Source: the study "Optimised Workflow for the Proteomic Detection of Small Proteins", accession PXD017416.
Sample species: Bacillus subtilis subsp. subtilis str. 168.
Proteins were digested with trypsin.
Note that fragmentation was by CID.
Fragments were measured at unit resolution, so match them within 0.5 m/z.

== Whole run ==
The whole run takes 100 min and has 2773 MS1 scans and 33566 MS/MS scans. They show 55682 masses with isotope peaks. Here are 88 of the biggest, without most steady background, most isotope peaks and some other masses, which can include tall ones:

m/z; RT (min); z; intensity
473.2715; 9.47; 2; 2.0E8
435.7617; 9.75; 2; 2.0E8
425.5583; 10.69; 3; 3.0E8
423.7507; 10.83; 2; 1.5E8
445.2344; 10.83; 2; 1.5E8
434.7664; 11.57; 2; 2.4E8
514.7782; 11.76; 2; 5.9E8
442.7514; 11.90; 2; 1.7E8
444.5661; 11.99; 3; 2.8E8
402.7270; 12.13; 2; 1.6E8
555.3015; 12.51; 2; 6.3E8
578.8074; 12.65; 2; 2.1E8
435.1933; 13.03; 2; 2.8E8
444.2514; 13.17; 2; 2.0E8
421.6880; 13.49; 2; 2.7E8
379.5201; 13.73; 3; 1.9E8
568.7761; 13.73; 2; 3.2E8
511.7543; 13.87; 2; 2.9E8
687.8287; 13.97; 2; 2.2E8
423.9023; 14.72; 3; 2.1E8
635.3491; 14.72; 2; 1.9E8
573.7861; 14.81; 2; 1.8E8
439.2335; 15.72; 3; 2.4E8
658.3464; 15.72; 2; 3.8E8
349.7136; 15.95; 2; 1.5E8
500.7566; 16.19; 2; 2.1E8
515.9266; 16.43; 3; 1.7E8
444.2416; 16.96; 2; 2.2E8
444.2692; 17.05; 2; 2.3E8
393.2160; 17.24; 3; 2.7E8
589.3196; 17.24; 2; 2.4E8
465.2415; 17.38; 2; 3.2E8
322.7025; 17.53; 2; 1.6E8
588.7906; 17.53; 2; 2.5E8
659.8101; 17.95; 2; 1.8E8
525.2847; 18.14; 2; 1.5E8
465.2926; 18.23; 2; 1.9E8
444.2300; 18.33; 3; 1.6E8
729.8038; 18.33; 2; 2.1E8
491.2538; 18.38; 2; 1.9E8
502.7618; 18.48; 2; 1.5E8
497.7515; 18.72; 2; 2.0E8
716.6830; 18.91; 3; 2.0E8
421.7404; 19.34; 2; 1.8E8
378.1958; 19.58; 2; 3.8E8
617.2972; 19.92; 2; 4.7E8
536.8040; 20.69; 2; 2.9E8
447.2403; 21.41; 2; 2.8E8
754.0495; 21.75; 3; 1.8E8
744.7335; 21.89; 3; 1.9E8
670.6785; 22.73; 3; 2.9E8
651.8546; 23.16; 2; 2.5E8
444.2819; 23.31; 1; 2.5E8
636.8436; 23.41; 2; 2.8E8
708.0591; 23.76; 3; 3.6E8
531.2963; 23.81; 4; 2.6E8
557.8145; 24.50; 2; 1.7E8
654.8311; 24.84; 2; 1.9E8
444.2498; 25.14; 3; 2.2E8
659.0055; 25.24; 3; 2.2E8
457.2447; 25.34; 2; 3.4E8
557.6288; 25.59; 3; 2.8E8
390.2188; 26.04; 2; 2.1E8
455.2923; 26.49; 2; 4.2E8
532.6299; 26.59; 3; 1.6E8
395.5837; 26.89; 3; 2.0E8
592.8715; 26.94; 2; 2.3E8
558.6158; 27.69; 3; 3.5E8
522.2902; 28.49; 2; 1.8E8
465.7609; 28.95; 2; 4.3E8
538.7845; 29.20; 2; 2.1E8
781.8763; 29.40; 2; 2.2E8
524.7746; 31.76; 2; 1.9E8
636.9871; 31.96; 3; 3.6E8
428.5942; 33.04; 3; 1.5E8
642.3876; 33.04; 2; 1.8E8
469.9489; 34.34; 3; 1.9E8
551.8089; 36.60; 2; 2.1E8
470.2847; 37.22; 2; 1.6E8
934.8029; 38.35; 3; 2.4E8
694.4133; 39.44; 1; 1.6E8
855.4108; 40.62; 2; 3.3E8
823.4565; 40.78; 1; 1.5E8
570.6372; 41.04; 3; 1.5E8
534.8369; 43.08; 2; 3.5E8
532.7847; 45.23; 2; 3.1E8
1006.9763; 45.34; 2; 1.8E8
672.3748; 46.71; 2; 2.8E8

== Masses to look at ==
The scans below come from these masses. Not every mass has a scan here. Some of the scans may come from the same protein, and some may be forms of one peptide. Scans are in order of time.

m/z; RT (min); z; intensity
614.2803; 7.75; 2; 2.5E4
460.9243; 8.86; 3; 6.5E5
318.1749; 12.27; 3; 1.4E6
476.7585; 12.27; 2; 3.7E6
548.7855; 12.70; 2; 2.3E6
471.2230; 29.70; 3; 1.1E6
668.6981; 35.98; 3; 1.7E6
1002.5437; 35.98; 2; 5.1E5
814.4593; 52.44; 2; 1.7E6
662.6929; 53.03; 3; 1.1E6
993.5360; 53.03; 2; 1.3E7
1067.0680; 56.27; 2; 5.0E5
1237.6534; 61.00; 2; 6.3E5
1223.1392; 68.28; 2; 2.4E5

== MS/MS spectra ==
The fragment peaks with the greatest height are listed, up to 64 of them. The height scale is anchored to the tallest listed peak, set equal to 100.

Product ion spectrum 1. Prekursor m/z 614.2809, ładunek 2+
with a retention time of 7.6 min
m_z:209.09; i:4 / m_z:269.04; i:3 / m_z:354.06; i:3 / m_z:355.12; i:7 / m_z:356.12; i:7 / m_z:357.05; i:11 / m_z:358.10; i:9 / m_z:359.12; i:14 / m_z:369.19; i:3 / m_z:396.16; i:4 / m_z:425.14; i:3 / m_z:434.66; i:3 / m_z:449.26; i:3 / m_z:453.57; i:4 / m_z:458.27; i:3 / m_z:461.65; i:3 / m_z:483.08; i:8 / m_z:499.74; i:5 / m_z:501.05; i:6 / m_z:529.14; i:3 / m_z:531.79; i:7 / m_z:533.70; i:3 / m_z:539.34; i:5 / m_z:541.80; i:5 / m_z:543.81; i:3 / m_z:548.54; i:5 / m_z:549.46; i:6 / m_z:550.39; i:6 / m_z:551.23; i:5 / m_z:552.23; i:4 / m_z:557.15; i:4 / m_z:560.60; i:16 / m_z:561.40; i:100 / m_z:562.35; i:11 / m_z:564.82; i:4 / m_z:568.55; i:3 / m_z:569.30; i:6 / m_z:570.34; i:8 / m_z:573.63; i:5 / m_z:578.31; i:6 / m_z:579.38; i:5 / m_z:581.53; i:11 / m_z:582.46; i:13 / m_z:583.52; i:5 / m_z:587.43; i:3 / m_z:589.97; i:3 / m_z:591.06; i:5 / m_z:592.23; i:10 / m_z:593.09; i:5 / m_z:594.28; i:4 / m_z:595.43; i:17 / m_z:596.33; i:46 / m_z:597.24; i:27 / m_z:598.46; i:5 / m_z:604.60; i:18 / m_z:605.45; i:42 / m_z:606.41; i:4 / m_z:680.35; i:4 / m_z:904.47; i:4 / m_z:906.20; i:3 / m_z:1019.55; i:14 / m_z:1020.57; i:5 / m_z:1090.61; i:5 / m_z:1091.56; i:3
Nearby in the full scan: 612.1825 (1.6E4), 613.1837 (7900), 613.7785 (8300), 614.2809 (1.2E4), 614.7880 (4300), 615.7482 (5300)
Assignments: 904.47 y8, 1019.55 y9 +D, 1090.61 y10 +A, 209.09 b2 +HA, 581.53 b5 +DEQ, 680.35 b6 +V, 425.14 a4, 605.45 p-18(2+), 1020.57 y9 iso1, 1091.56 y10 iso1
Suggested sequence: HADEQVNEASK
Reliability: fair
Source protein: Lipoyl synthase (lipA, O32129), if the peptide is right

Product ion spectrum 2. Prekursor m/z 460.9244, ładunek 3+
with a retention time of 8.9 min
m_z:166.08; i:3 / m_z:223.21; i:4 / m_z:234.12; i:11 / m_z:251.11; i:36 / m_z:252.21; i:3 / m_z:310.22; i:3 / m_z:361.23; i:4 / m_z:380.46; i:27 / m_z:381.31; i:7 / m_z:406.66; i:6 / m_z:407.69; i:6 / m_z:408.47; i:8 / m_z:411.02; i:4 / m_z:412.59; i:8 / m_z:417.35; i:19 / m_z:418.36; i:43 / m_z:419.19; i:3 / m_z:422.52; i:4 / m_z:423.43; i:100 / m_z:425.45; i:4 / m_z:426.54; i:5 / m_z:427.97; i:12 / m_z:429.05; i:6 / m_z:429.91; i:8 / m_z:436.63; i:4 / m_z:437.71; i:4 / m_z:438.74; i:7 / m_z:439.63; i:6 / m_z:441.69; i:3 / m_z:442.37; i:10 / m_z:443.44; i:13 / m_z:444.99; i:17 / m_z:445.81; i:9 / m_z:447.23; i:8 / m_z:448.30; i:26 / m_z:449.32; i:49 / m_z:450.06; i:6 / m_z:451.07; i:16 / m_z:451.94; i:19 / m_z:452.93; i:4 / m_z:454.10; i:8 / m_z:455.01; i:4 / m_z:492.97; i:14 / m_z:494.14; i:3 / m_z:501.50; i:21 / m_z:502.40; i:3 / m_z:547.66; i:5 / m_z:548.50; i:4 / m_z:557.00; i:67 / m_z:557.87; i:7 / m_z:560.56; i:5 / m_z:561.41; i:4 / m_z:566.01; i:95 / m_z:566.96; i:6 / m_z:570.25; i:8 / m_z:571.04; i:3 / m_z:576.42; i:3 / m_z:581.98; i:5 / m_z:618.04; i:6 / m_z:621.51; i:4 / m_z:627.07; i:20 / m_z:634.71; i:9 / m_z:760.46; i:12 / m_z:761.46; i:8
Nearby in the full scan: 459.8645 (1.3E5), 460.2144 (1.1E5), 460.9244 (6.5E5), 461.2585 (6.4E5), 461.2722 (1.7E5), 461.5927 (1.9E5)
Assignments: 447.23 y4, 576.42 y5 +E, 760.46 y7 +PS, 444.99 y8(2+) +K, 501.50 y9(2+) +L, 566.01 y10(2+) +E, 634.71 y11(2+) +H, 423.43 y11(3+), 251.11 b2 +LH, 621.51 b5 +ELK, 618.04 b11(2+), 412.59 b11(3+), 557.00 y10-18(2+), 223.21 a2, 761.46 y7 iso1
Suggested sequence: LHELKPSEGSRK
Reliability: firm
Source protein: Large ribosomal subunit protein uL15 (rplO, P19946)

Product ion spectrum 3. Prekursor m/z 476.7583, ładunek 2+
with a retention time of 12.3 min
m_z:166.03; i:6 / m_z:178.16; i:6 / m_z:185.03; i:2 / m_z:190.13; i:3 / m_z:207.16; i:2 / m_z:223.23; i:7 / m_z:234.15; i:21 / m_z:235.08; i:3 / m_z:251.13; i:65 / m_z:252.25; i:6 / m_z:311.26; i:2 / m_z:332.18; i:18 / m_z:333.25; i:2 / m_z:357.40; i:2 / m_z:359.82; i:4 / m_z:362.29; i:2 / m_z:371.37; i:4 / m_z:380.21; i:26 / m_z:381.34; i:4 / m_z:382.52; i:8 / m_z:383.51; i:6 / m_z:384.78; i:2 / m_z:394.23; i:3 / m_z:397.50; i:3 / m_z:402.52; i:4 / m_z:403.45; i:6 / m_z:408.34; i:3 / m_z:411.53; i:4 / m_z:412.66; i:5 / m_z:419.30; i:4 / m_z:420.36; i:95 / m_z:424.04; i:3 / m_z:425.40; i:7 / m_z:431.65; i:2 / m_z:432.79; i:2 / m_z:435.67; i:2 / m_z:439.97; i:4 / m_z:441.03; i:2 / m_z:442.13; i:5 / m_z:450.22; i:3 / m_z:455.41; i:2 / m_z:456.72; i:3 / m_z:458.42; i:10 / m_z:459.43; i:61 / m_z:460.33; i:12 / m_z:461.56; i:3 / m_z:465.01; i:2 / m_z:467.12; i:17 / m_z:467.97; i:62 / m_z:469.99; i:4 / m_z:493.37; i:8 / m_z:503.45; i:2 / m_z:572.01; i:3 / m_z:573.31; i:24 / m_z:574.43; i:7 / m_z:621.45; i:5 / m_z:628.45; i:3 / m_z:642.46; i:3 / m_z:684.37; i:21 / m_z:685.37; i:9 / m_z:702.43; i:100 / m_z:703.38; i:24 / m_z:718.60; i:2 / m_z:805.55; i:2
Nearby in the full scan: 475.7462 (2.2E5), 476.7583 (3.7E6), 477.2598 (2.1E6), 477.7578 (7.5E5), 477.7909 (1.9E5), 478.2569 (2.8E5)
Relative to scan 2, this peptide measures about 428.25 Da lighter. The peaks in common include that scan's b2 and b5. Shifted by that mass, divided by the ion's charge: that scan's y7 to 332.18 (y3 here), y11(2+) to 420.36 (y7(2+) here).
Assignments: 235.08 y2 +SE, 332.18 y3 +P, 573.31 y5 +LK, 702.43 y6 +E, 420.36 y7(2+) +H, 251.13 b2 +LH, 380.21 b3 +E, 493.37 b4 +L, 621.45 b5 +K, 805.55 b7 +PS, 684.37 y6-18, 234.15 b2-17, 362.29 b3-18, 223.23 a2, 467.97 p-18(2+), 381.34 b3 iso1, 574.43 y5 iso1, 703.38 y6 iso1
Suggested sequence: LHELKPSE
Reliability: firm
Source protein: Large ribosomal subunit protein uL15 (rplO, P19946)

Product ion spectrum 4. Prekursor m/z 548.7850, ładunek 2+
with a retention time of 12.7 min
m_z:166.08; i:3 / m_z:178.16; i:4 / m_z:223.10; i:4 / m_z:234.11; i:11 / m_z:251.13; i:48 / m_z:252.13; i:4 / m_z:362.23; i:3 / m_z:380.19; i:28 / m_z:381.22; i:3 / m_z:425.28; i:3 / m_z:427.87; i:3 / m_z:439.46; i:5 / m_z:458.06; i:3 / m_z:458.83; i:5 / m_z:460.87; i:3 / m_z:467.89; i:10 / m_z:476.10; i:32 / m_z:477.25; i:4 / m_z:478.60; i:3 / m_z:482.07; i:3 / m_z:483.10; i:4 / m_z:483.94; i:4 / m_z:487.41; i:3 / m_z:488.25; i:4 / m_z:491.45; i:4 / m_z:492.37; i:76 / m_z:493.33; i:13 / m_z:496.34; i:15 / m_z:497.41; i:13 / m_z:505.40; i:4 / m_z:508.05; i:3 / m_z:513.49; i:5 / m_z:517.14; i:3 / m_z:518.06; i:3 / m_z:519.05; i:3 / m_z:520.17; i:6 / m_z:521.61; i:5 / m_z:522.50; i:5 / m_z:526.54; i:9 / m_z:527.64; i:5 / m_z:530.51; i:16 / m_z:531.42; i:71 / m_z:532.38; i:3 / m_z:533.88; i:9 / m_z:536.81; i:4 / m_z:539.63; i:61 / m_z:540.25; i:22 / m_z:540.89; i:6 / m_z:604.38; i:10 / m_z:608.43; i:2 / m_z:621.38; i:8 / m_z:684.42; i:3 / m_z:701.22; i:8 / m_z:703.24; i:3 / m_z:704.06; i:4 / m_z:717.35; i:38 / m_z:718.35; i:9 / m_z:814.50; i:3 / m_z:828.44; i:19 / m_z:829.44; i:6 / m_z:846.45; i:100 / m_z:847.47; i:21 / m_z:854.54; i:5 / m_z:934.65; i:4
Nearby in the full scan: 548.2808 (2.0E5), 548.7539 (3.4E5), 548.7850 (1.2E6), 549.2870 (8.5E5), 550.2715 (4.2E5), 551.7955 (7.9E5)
Compared with scan 3, this peptide measures about 144.05 Da heavier. Recurring here: scan 3's b2, b3 and b5. Moved by the same mass, divided by the ion's charge: scan 3's y3 to 476.10 (y5 here), y5 to 717.35 (y7 here), y6 to 846.45 (y8 here), y7(2+) to 492.37 (y9(2+) here).
Assignments: 476.10 y5, 717.35 y7 +LK, 846.45 y8 +E, 492.37 y9(2+) +H, 251.13 b2 +LH, 380.19 b3 +E, 621.38 b5 +LK, 467.89 b8(2+) +PSE, 496.34 b9(2+) +G, 828.44 y8-18, 234.11 b2-17, 362.23 b3-18, 223.10 a2, 604.38 y6 or b5-17, 539.63 p-18(2+), 381.22 b3 iso1, 477.25 y5 iso1, 847.47 y8 iso1
Suggested sequence: LHELKPSEGS
Reliability: firm
Source protein: Large ribosomal subunit protein uL15 (rplO, P19946)

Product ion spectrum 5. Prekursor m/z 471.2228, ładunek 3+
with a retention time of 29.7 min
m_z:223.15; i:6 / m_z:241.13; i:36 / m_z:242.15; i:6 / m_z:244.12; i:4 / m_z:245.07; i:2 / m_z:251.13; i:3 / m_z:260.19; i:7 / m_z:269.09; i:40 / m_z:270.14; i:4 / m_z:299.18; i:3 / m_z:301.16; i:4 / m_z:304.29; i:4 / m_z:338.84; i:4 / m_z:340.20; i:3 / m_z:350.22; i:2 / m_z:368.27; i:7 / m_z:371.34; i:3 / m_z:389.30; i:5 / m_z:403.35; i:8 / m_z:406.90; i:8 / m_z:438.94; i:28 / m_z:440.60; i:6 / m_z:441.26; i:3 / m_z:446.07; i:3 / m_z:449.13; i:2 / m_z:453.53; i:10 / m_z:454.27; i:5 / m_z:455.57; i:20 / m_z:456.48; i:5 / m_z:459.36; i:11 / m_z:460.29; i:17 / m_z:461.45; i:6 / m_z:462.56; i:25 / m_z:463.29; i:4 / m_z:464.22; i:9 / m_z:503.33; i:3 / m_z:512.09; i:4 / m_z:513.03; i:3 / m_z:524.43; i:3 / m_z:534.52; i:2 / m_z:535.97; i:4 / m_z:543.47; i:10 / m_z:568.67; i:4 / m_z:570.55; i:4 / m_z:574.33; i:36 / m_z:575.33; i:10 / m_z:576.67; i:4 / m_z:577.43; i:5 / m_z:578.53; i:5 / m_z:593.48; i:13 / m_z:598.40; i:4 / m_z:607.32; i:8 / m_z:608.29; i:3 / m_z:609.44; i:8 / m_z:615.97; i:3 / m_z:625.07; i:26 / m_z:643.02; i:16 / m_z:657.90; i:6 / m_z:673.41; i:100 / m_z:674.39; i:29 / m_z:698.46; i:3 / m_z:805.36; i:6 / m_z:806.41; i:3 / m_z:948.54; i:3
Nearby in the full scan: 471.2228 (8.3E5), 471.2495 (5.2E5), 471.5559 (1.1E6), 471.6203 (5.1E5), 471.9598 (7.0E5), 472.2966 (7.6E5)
Assignments: 260.19 y2 +LK, 389.30 y3 +E, 460.29 y4 +A, 607.32 y5 +F, 304.29 y5(2+), 948.54 y8 +PDE, 543.47 y9(2+) +H, 625.07 y10(2+) +Y, 464.22 b3 +YYH, 338.84 b5(2+) +PD, 805.36 b6 +E, 403.35 b6(2+), 299.18 a2, 461.45 y4 iso1, 608.29 y5 iso1, 806.41 b6 iso1
Suggested sequence: YYHPDEFAELK
Reliability: firm
Source protein: Lipoyl synthase (lipA, O32129)

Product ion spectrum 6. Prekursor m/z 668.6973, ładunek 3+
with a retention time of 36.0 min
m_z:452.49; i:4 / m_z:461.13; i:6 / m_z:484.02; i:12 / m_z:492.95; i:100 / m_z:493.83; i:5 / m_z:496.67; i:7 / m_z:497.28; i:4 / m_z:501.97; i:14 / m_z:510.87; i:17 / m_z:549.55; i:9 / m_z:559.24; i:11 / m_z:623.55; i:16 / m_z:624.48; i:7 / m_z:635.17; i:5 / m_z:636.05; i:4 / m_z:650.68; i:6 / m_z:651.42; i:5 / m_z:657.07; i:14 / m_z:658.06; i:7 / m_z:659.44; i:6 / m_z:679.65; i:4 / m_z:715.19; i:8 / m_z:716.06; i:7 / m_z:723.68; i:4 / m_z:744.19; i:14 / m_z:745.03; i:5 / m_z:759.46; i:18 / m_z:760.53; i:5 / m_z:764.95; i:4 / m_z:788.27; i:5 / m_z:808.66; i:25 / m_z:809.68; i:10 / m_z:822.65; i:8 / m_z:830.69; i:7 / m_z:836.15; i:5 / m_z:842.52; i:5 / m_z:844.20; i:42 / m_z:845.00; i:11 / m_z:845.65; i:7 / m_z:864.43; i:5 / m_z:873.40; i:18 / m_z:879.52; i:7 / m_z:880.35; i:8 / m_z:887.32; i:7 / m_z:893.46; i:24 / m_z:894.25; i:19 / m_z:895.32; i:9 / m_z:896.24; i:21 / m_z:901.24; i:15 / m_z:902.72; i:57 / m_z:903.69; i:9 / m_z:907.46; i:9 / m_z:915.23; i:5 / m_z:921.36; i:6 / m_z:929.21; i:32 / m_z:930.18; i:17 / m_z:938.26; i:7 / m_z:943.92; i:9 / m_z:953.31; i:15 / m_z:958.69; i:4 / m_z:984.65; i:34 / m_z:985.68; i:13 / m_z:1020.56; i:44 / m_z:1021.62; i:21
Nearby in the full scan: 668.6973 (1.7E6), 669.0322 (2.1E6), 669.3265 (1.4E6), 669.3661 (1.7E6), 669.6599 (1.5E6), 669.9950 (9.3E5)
Assignments: 984.65 y9, 492.95 y9(2+), 549.55 y10(2+) +L, 902.72 y17(2+), 953.31 y18(2+) +T, 907.46 b9, 1020.56 b10 +L, 510.87 b10(2+), 623.55 b12(2+) +PQ, 844.20 b16(2+), 901.24 b17(2+) +I, 929.21 b18(2+) +G, 501.97 b10-18(2+), 559.24 y5 or b11(2+), 759.46 y7 or y14(2+), 985.68 y9 iso1, 1021.62 b10 iso1
Suggested sequence: VTGQTHGPELPQSIELIGK
Reliability: firm
Source protein: Glutamate--tRNA ligase (gltX, P22250)

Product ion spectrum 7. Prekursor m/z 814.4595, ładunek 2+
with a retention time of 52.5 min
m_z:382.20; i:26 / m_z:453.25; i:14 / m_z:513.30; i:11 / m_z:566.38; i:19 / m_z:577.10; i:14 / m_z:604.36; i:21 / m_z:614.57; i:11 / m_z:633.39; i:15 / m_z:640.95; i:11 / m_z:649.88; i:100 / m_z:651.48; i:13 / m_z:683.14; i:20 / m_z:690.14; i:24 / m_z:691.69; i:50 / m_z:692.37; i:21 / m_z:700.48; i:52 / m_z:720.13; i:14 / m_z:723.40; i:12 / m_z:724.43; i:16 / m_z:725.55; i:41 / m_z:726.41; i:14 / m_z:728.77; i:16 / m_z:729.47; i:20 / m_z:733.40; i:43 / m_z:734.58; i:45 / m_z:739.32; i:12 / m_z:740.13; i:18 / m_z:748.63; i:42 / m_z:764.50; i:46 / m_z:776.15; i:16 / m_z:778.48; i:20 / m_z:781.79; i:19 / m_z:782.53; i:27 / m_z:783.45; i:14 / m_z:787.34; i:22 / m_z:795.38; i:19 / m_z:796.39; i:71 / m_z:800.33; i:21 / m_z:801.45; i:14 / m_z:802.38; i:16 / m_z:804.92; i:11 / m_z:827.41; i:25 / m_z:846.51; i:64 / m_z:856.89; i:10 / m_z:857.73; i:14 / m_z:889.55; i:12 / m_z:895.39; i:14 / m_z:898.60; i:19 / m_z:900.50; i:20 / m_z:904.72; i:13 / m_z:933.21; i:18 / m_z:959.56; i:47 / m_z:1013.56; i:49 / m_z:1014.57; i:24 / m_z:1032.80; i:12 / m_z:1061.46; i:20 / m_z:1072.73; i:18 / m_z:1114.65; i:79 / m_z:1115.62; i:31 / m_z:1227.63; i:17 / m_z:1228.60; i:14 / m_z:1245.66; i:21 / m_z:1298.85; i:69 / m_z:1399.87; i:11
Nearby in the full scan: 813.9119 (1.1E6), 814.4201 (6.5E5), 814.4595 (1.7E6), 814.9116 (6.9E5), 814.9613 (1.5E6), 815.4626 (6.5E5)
Assignments: 604.36 y6, 733.40 y7 +E, 846.51 y8 +L, 959.56 y9 +L, 1072.73 y10 +L, 1298.85 y12 +PE, 649.88 y12(2+), 1399.87 y13 +T, 700.48 y13(2+), 782.53 b7, 895.39 b8 +L, 764.50 b7-18, 783.45 b7 iso1
Suggested sequence: EVTPELLLETGVISK
Reliability: firm
Source protein: Large ribosomal subunit protein uL15 (rplO, P19946)

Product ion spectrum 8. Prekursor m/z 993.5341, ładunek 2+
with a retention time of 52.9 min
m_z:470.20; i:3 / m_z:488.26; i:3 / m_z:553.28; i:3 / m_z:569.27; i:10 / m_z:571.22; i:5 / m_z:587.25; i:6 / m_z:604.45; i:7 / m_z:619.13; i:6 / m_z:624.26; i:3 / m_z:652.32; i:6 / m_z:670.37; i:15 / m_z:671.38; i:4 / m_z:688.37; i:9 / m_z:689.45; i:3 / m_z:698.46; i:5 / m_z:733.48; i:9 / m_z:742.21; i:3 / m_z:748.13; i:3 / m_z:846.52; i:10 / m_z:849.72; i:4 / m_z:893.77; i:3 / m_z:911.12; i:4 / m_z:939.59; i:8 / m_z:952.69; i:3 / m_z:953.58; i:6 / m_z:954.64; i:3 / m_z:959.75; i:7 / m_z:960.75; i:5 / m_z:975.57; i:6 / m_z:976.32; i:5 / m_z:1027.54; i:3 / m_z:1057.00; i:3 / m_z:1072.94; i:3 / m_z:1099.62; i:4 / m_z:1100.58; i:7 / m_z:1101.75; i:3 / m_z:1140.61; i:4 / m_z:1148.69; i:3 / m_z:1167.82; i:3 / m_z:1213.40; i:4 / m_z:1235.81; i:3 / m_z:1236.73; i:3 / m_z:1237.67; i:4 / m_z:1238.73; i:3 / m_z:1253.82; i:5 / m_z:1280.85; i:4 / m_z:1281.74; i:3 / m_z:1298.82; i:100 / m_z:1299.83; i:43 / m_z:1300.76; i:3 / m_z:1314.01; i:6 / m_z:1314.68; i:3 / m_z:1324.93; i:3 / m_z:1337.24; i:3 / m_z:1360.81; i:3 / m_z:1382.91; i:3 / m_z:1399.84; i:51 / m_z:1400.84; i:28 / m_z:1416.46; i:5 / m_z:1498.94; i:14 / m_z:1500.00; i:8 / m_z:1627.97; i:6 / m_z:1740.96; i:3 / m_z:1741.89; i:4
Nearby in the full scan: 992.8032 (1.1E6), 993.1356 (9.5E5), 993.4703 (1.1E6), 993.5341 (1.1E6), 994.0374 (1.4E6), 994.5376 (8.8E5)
Against scan 7, the neutral mass is about 358.15 Da heavier. Recurring here: that scan's y6, y7, y8, y9, y12 and y13. Moved by the same mass: that scan's b7 to 1140.61 (b11 here), b8 to 1253.82 (b12 here).
Assignments: 604.45 y6, 733.48 y7 +E, 846.52 y8 +L, 959.75 y9 +L, 1298.82 y12 +PEL, 1399.84 y13 +T, 1498.94 y14 +V, 1627.97 y15 +E, 488.26 b5, 587.25 b6 +V, 688.37 b7 +T, 1027.54 b10 +PEL, 1140.61 b11 +L, 1253.82 b12 +L, 1280.85 y12-18, 470.20 b5-18, 569.27 b6-18, 670.37 b7-18, 1235.81 b12-18, 689.45 b7 iso1, 960.75 y9 iso1, 1299.83 y12 iso1, 1400.84 y13 iso1, 1500.00 y14 iso1
Suggested sequence: AEGTEVTPELLLETGVISK
Reliability: firm
Source protein: Large ribosomal subunit protein uL15 (rplO, P19946)

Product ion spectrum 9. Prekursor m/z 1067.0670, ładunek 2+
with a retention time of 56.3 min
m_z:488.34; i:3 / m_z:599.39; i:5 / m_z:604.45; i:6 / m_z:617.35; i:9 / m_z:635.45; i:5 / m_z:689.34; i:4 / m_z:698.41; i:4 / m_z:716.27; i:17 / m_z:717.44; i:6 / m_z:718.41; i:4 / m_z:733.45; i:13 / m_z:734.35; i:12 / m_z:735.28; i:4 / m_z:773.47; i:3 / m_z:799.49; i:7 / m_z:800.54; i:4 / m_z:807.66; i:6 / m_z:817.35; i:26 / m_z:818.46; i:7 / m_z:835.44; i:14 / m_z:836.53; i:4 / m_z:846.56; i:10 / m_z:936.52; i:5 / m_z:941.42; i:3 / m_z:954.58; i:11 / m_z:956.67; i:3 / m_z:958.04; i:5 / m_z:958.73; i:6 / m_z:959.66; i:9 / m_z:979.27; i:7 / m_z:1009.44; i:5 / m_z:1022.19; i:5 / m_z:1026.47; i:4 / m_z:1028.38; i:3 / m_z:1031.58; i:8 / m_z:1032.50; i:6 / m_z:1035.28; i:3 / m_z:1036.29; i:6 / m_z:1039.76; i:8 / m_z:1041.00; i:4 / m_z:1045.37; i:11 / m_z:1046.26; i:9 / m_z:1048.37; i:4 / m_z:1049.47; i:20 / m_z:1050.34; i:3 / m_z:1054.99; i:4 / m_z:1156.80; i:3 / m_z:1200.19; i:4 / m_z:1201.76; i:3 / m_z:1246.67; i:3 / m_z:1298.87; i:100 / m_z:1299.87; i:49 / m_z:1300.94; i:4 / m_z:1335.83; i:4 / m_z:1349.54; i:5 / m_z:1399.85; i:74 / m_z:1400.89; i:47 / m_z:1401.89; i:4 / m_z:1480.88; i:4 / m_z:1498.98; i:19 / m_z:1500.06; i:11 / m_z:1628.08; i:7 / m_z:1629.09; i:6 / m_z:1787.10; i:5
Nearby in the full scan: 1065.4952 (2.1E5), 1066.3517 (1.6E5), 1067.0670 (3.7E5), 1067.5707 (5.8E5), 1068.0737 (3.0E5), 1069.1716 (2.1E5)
Relative to scan 8, this peptide measures about 147.07 Da heavier. The peaks in common include scan 8's y6, y7, y8, y9, y12, y13, y14 and y15. Shifted by that mass: scan 8's b5 to 635.45 (b6 here), b7 to 835.44 (b8 here).
Assignments: 604.45 y6, 733.45 y7 +E, 846.56 y8 +L, 959.66 y9 +L, 1201.76 y11 +EL, 1298.87 y12 +P, 1399.85 y13 +T, 1498.98 y14 +V, 1628.08 y15 +E, 958.04 y18(2+) +EGT, 635.45 b6, 835.44 b8 +VT, 1787.10 b17, 1480.88 y14-18, 488.34 b5-18, 617.35 b6-18, 716.27 b7-18, 817.35 b8-18, 717.44 b7-18 iso1, 836.53 b8 iso1, 1299.87 y12 iso1, 1500.06 y14 iso1, 1629.09 y15 iso1
Suggested sequence: FAEGTEVTPELLLETGVISK
Reliability: firm
Source protein: Large ribosomal subunit protein uL15 (rplO, P19946)

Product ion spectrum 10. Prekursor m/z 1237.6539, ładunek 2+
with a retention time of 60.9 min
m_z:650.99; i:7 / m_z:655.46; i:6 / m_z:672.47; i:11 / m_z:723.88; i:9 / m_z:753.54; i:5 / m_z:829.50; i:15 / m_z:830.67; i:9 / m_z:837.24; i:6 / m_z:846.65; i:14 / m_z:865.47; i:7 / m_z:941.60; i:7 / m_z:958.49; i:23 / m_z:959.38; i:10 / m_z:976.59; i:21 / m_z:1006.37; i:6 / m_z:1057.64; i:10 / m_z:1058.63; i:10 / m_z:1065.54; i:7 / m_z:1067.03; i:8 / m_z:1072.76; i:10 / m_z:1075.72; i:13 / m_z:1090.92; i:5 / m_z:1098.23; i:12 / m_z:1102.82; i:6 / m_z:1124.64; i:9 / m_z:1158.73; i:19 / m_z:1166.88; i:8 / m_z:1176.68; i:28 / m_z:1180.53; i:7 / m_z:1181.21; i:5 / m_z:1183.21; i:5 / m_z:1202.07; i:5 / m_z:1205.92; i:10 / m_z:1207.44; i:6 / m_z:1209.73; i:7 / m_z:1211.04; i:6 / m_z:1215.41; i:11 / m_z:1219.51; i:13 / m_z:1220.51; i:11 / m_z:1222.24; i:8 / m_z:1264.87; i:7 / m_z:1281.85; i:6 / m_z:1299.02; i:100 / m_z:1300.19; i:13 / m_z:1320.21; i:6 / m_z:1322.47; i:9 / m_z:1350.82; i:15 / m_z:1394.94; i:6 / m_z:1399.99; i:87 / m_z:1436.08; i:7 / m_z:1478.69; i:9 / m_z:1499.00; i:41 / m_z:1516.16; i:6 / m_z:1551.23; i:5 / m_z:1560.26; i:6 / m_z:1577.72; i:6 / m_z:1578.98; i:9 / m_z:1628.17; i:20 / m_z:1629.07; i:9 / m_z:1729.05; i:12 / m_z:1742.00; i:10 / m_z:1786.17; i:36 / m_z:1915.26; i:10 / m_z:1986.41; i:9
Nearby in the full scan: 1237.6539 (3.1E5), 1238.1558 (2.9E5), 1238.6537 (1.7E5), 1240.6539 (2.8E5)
Assignments: 846.65 y8, 1072.76 y10 +LL, 1299.02 y12 +PE, 1399.99 y13 +T, 1499.00 y14 +V, 1628.17 y15 +E, 1729.05 y16 +T, 1786.17 y17 +G, 1181.21 y22(2+), 976.59 b9, 1075.72 b10 +V, 1176.68 b11 +T, 1742.00 b16, 1281.85 y12-17, 672.47 b6-17, 829.50 b8-18, 958.49 b9-18, 1057.64 b10-18, 1058.63 b10-17, 1158.73 b11-18, 830.67 b8-18 iso1, 959.38 b9-18 iso1, 1300.19 y12 iso1, 1629.07 y15 iso1
Suggested sequence: LNGFAE(cam)GTEVTPELLLETGVISK
Reliability: speculative
Alternatives: (cam)-LNGFAEGTEVTPELLLETGVISK (speculative)
Source protein: Large ribosomal subunit protein uL15 (rplO, P19946), if the peptide is right

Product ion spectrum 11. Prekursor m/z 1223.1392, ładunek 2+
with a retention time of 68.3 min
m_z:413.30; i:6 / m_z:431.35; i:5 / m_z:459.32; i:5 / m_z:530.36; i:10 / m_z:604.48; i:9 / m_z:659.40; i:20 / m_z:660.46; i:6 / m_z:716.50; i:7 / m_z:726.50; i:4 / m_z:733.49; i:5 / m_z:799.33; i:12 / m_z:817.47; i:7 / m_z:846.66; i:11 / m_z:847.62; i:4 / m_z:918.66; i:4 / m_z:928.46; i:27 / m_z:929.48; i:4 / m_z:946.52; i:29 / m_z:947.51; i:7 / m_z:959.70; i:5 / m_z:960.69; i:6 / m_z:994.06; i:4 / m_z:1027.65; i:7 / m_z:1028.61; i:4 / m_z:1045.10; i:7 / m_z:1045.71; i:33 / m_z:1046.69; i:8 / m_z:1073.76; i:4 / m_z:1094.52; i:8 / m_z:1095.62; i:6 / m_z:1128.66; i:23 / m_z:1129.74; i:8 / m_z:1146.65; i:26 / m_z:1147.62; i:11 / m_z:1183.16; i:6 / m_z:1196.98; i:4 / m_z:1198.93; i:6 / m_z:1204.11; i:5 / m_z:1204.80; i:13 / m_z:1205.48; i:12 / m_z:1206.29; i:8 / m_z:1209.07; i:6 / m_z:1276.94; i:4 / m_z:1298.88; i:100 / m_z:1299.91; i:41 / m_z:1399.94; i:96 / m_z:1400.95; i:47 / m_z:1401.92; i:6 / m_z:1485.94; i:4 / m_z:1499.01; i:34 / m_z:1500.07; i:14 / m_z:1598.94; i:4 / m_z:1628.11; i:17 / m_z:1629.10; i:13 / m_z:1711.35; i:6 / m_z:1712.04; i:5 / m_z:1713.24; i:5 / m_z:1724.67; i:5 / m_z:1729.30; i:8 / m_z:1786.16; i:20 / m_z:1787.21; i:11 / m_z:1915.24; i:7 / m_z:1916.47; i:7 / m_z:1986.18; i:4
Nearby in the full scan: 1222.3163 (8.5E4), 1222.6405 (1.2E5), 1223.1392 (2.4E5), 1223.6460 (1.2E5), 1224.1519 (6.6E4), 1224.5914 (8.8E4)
Relative to scan 9, the neutral mass is about 312.14 Da heavier. The peaks in common include scan 9's y6, y7, y8, y9, y12, y13, y14 and y15. Shifted by that mass: that scan's b6 to 947.51 (b9 here).
Assignments: 604.48 y6, 733.49 y7 +E, 846.66 y8 +L, 959.70 y9 +L, 1298.88 y12 +PEL, 1399.94 y13 +T, 1499.01 y14 +V, 1628.11 y15 +E, 1786.16 y17 +GT, 1915.24 y18 +E, 1986.18 y19 +A, 660.46 b6, 947.51 b9 +GTE, 716.50 y7-17, 1712.04 y16-17, 847.62 y8 iso1, 1299.91 y12 iso1, 1400.95 y13 iso1, 1500.07 y14 iso1, 1629.10 y15 iso1, 1713.24 y16-17 iso1, 1787.21 y17 iso1
Suggested sequence: (fo)-LNGFAEGTEVTPELLLETGVISK
Reliability: fair
Source protein: Large ribosomal subunit protein uL15 (rplO, P19946), if the peptide is right

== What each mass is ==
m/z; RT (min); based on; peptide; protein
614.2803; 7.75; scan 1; HADEQVNEASK (uncertain); lipA, if the peptide is right
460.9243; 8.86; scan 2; LHELKPSEGSRK; rplO
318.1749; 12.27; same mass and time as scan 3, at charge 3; LHELKPSE; rplO
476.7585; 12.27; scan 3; LHELKPSE; rplO
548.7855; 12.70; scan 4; LHELKPSEGS; rplO
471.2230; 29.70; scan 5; YYHPDEFAELK; lipA
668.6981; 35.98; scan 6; VTGQTHGPELPQSIELIGK; gltX
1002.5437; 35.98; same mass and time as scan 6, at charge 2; VTGQTHGPELPQSIELIGK; gltX
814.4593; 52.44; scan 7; EVTPELLLETGVISK; rplO
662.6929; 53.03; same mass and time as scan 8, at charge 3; AEGTEVTPELLLETGVISK; rplO
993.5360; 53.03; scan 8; AEGTEVTPELLLETGVISK; rplO
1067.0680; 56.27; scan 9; FAEGTEVTPELLLETGVISK; rplO
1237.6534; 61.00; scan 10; LNGFAE(cam)GTEVTPELLLETGVISK (only a guess); rplO, if the peptide is right
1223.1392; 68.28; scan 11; (fo)-LNGFAEGTEVTPELLLETGVISK (uncertain); rplO, if the peptide is right

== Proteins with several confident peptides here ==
- Scans 2, 3, 4, 7, 8 and 9: 6 peptides of Large ribosomal subunit protein uL15 (rplO, P19946). These scans cover residues 3-14 and 85-104 of its 146 residues. Scans 10 and 11 may belong here too.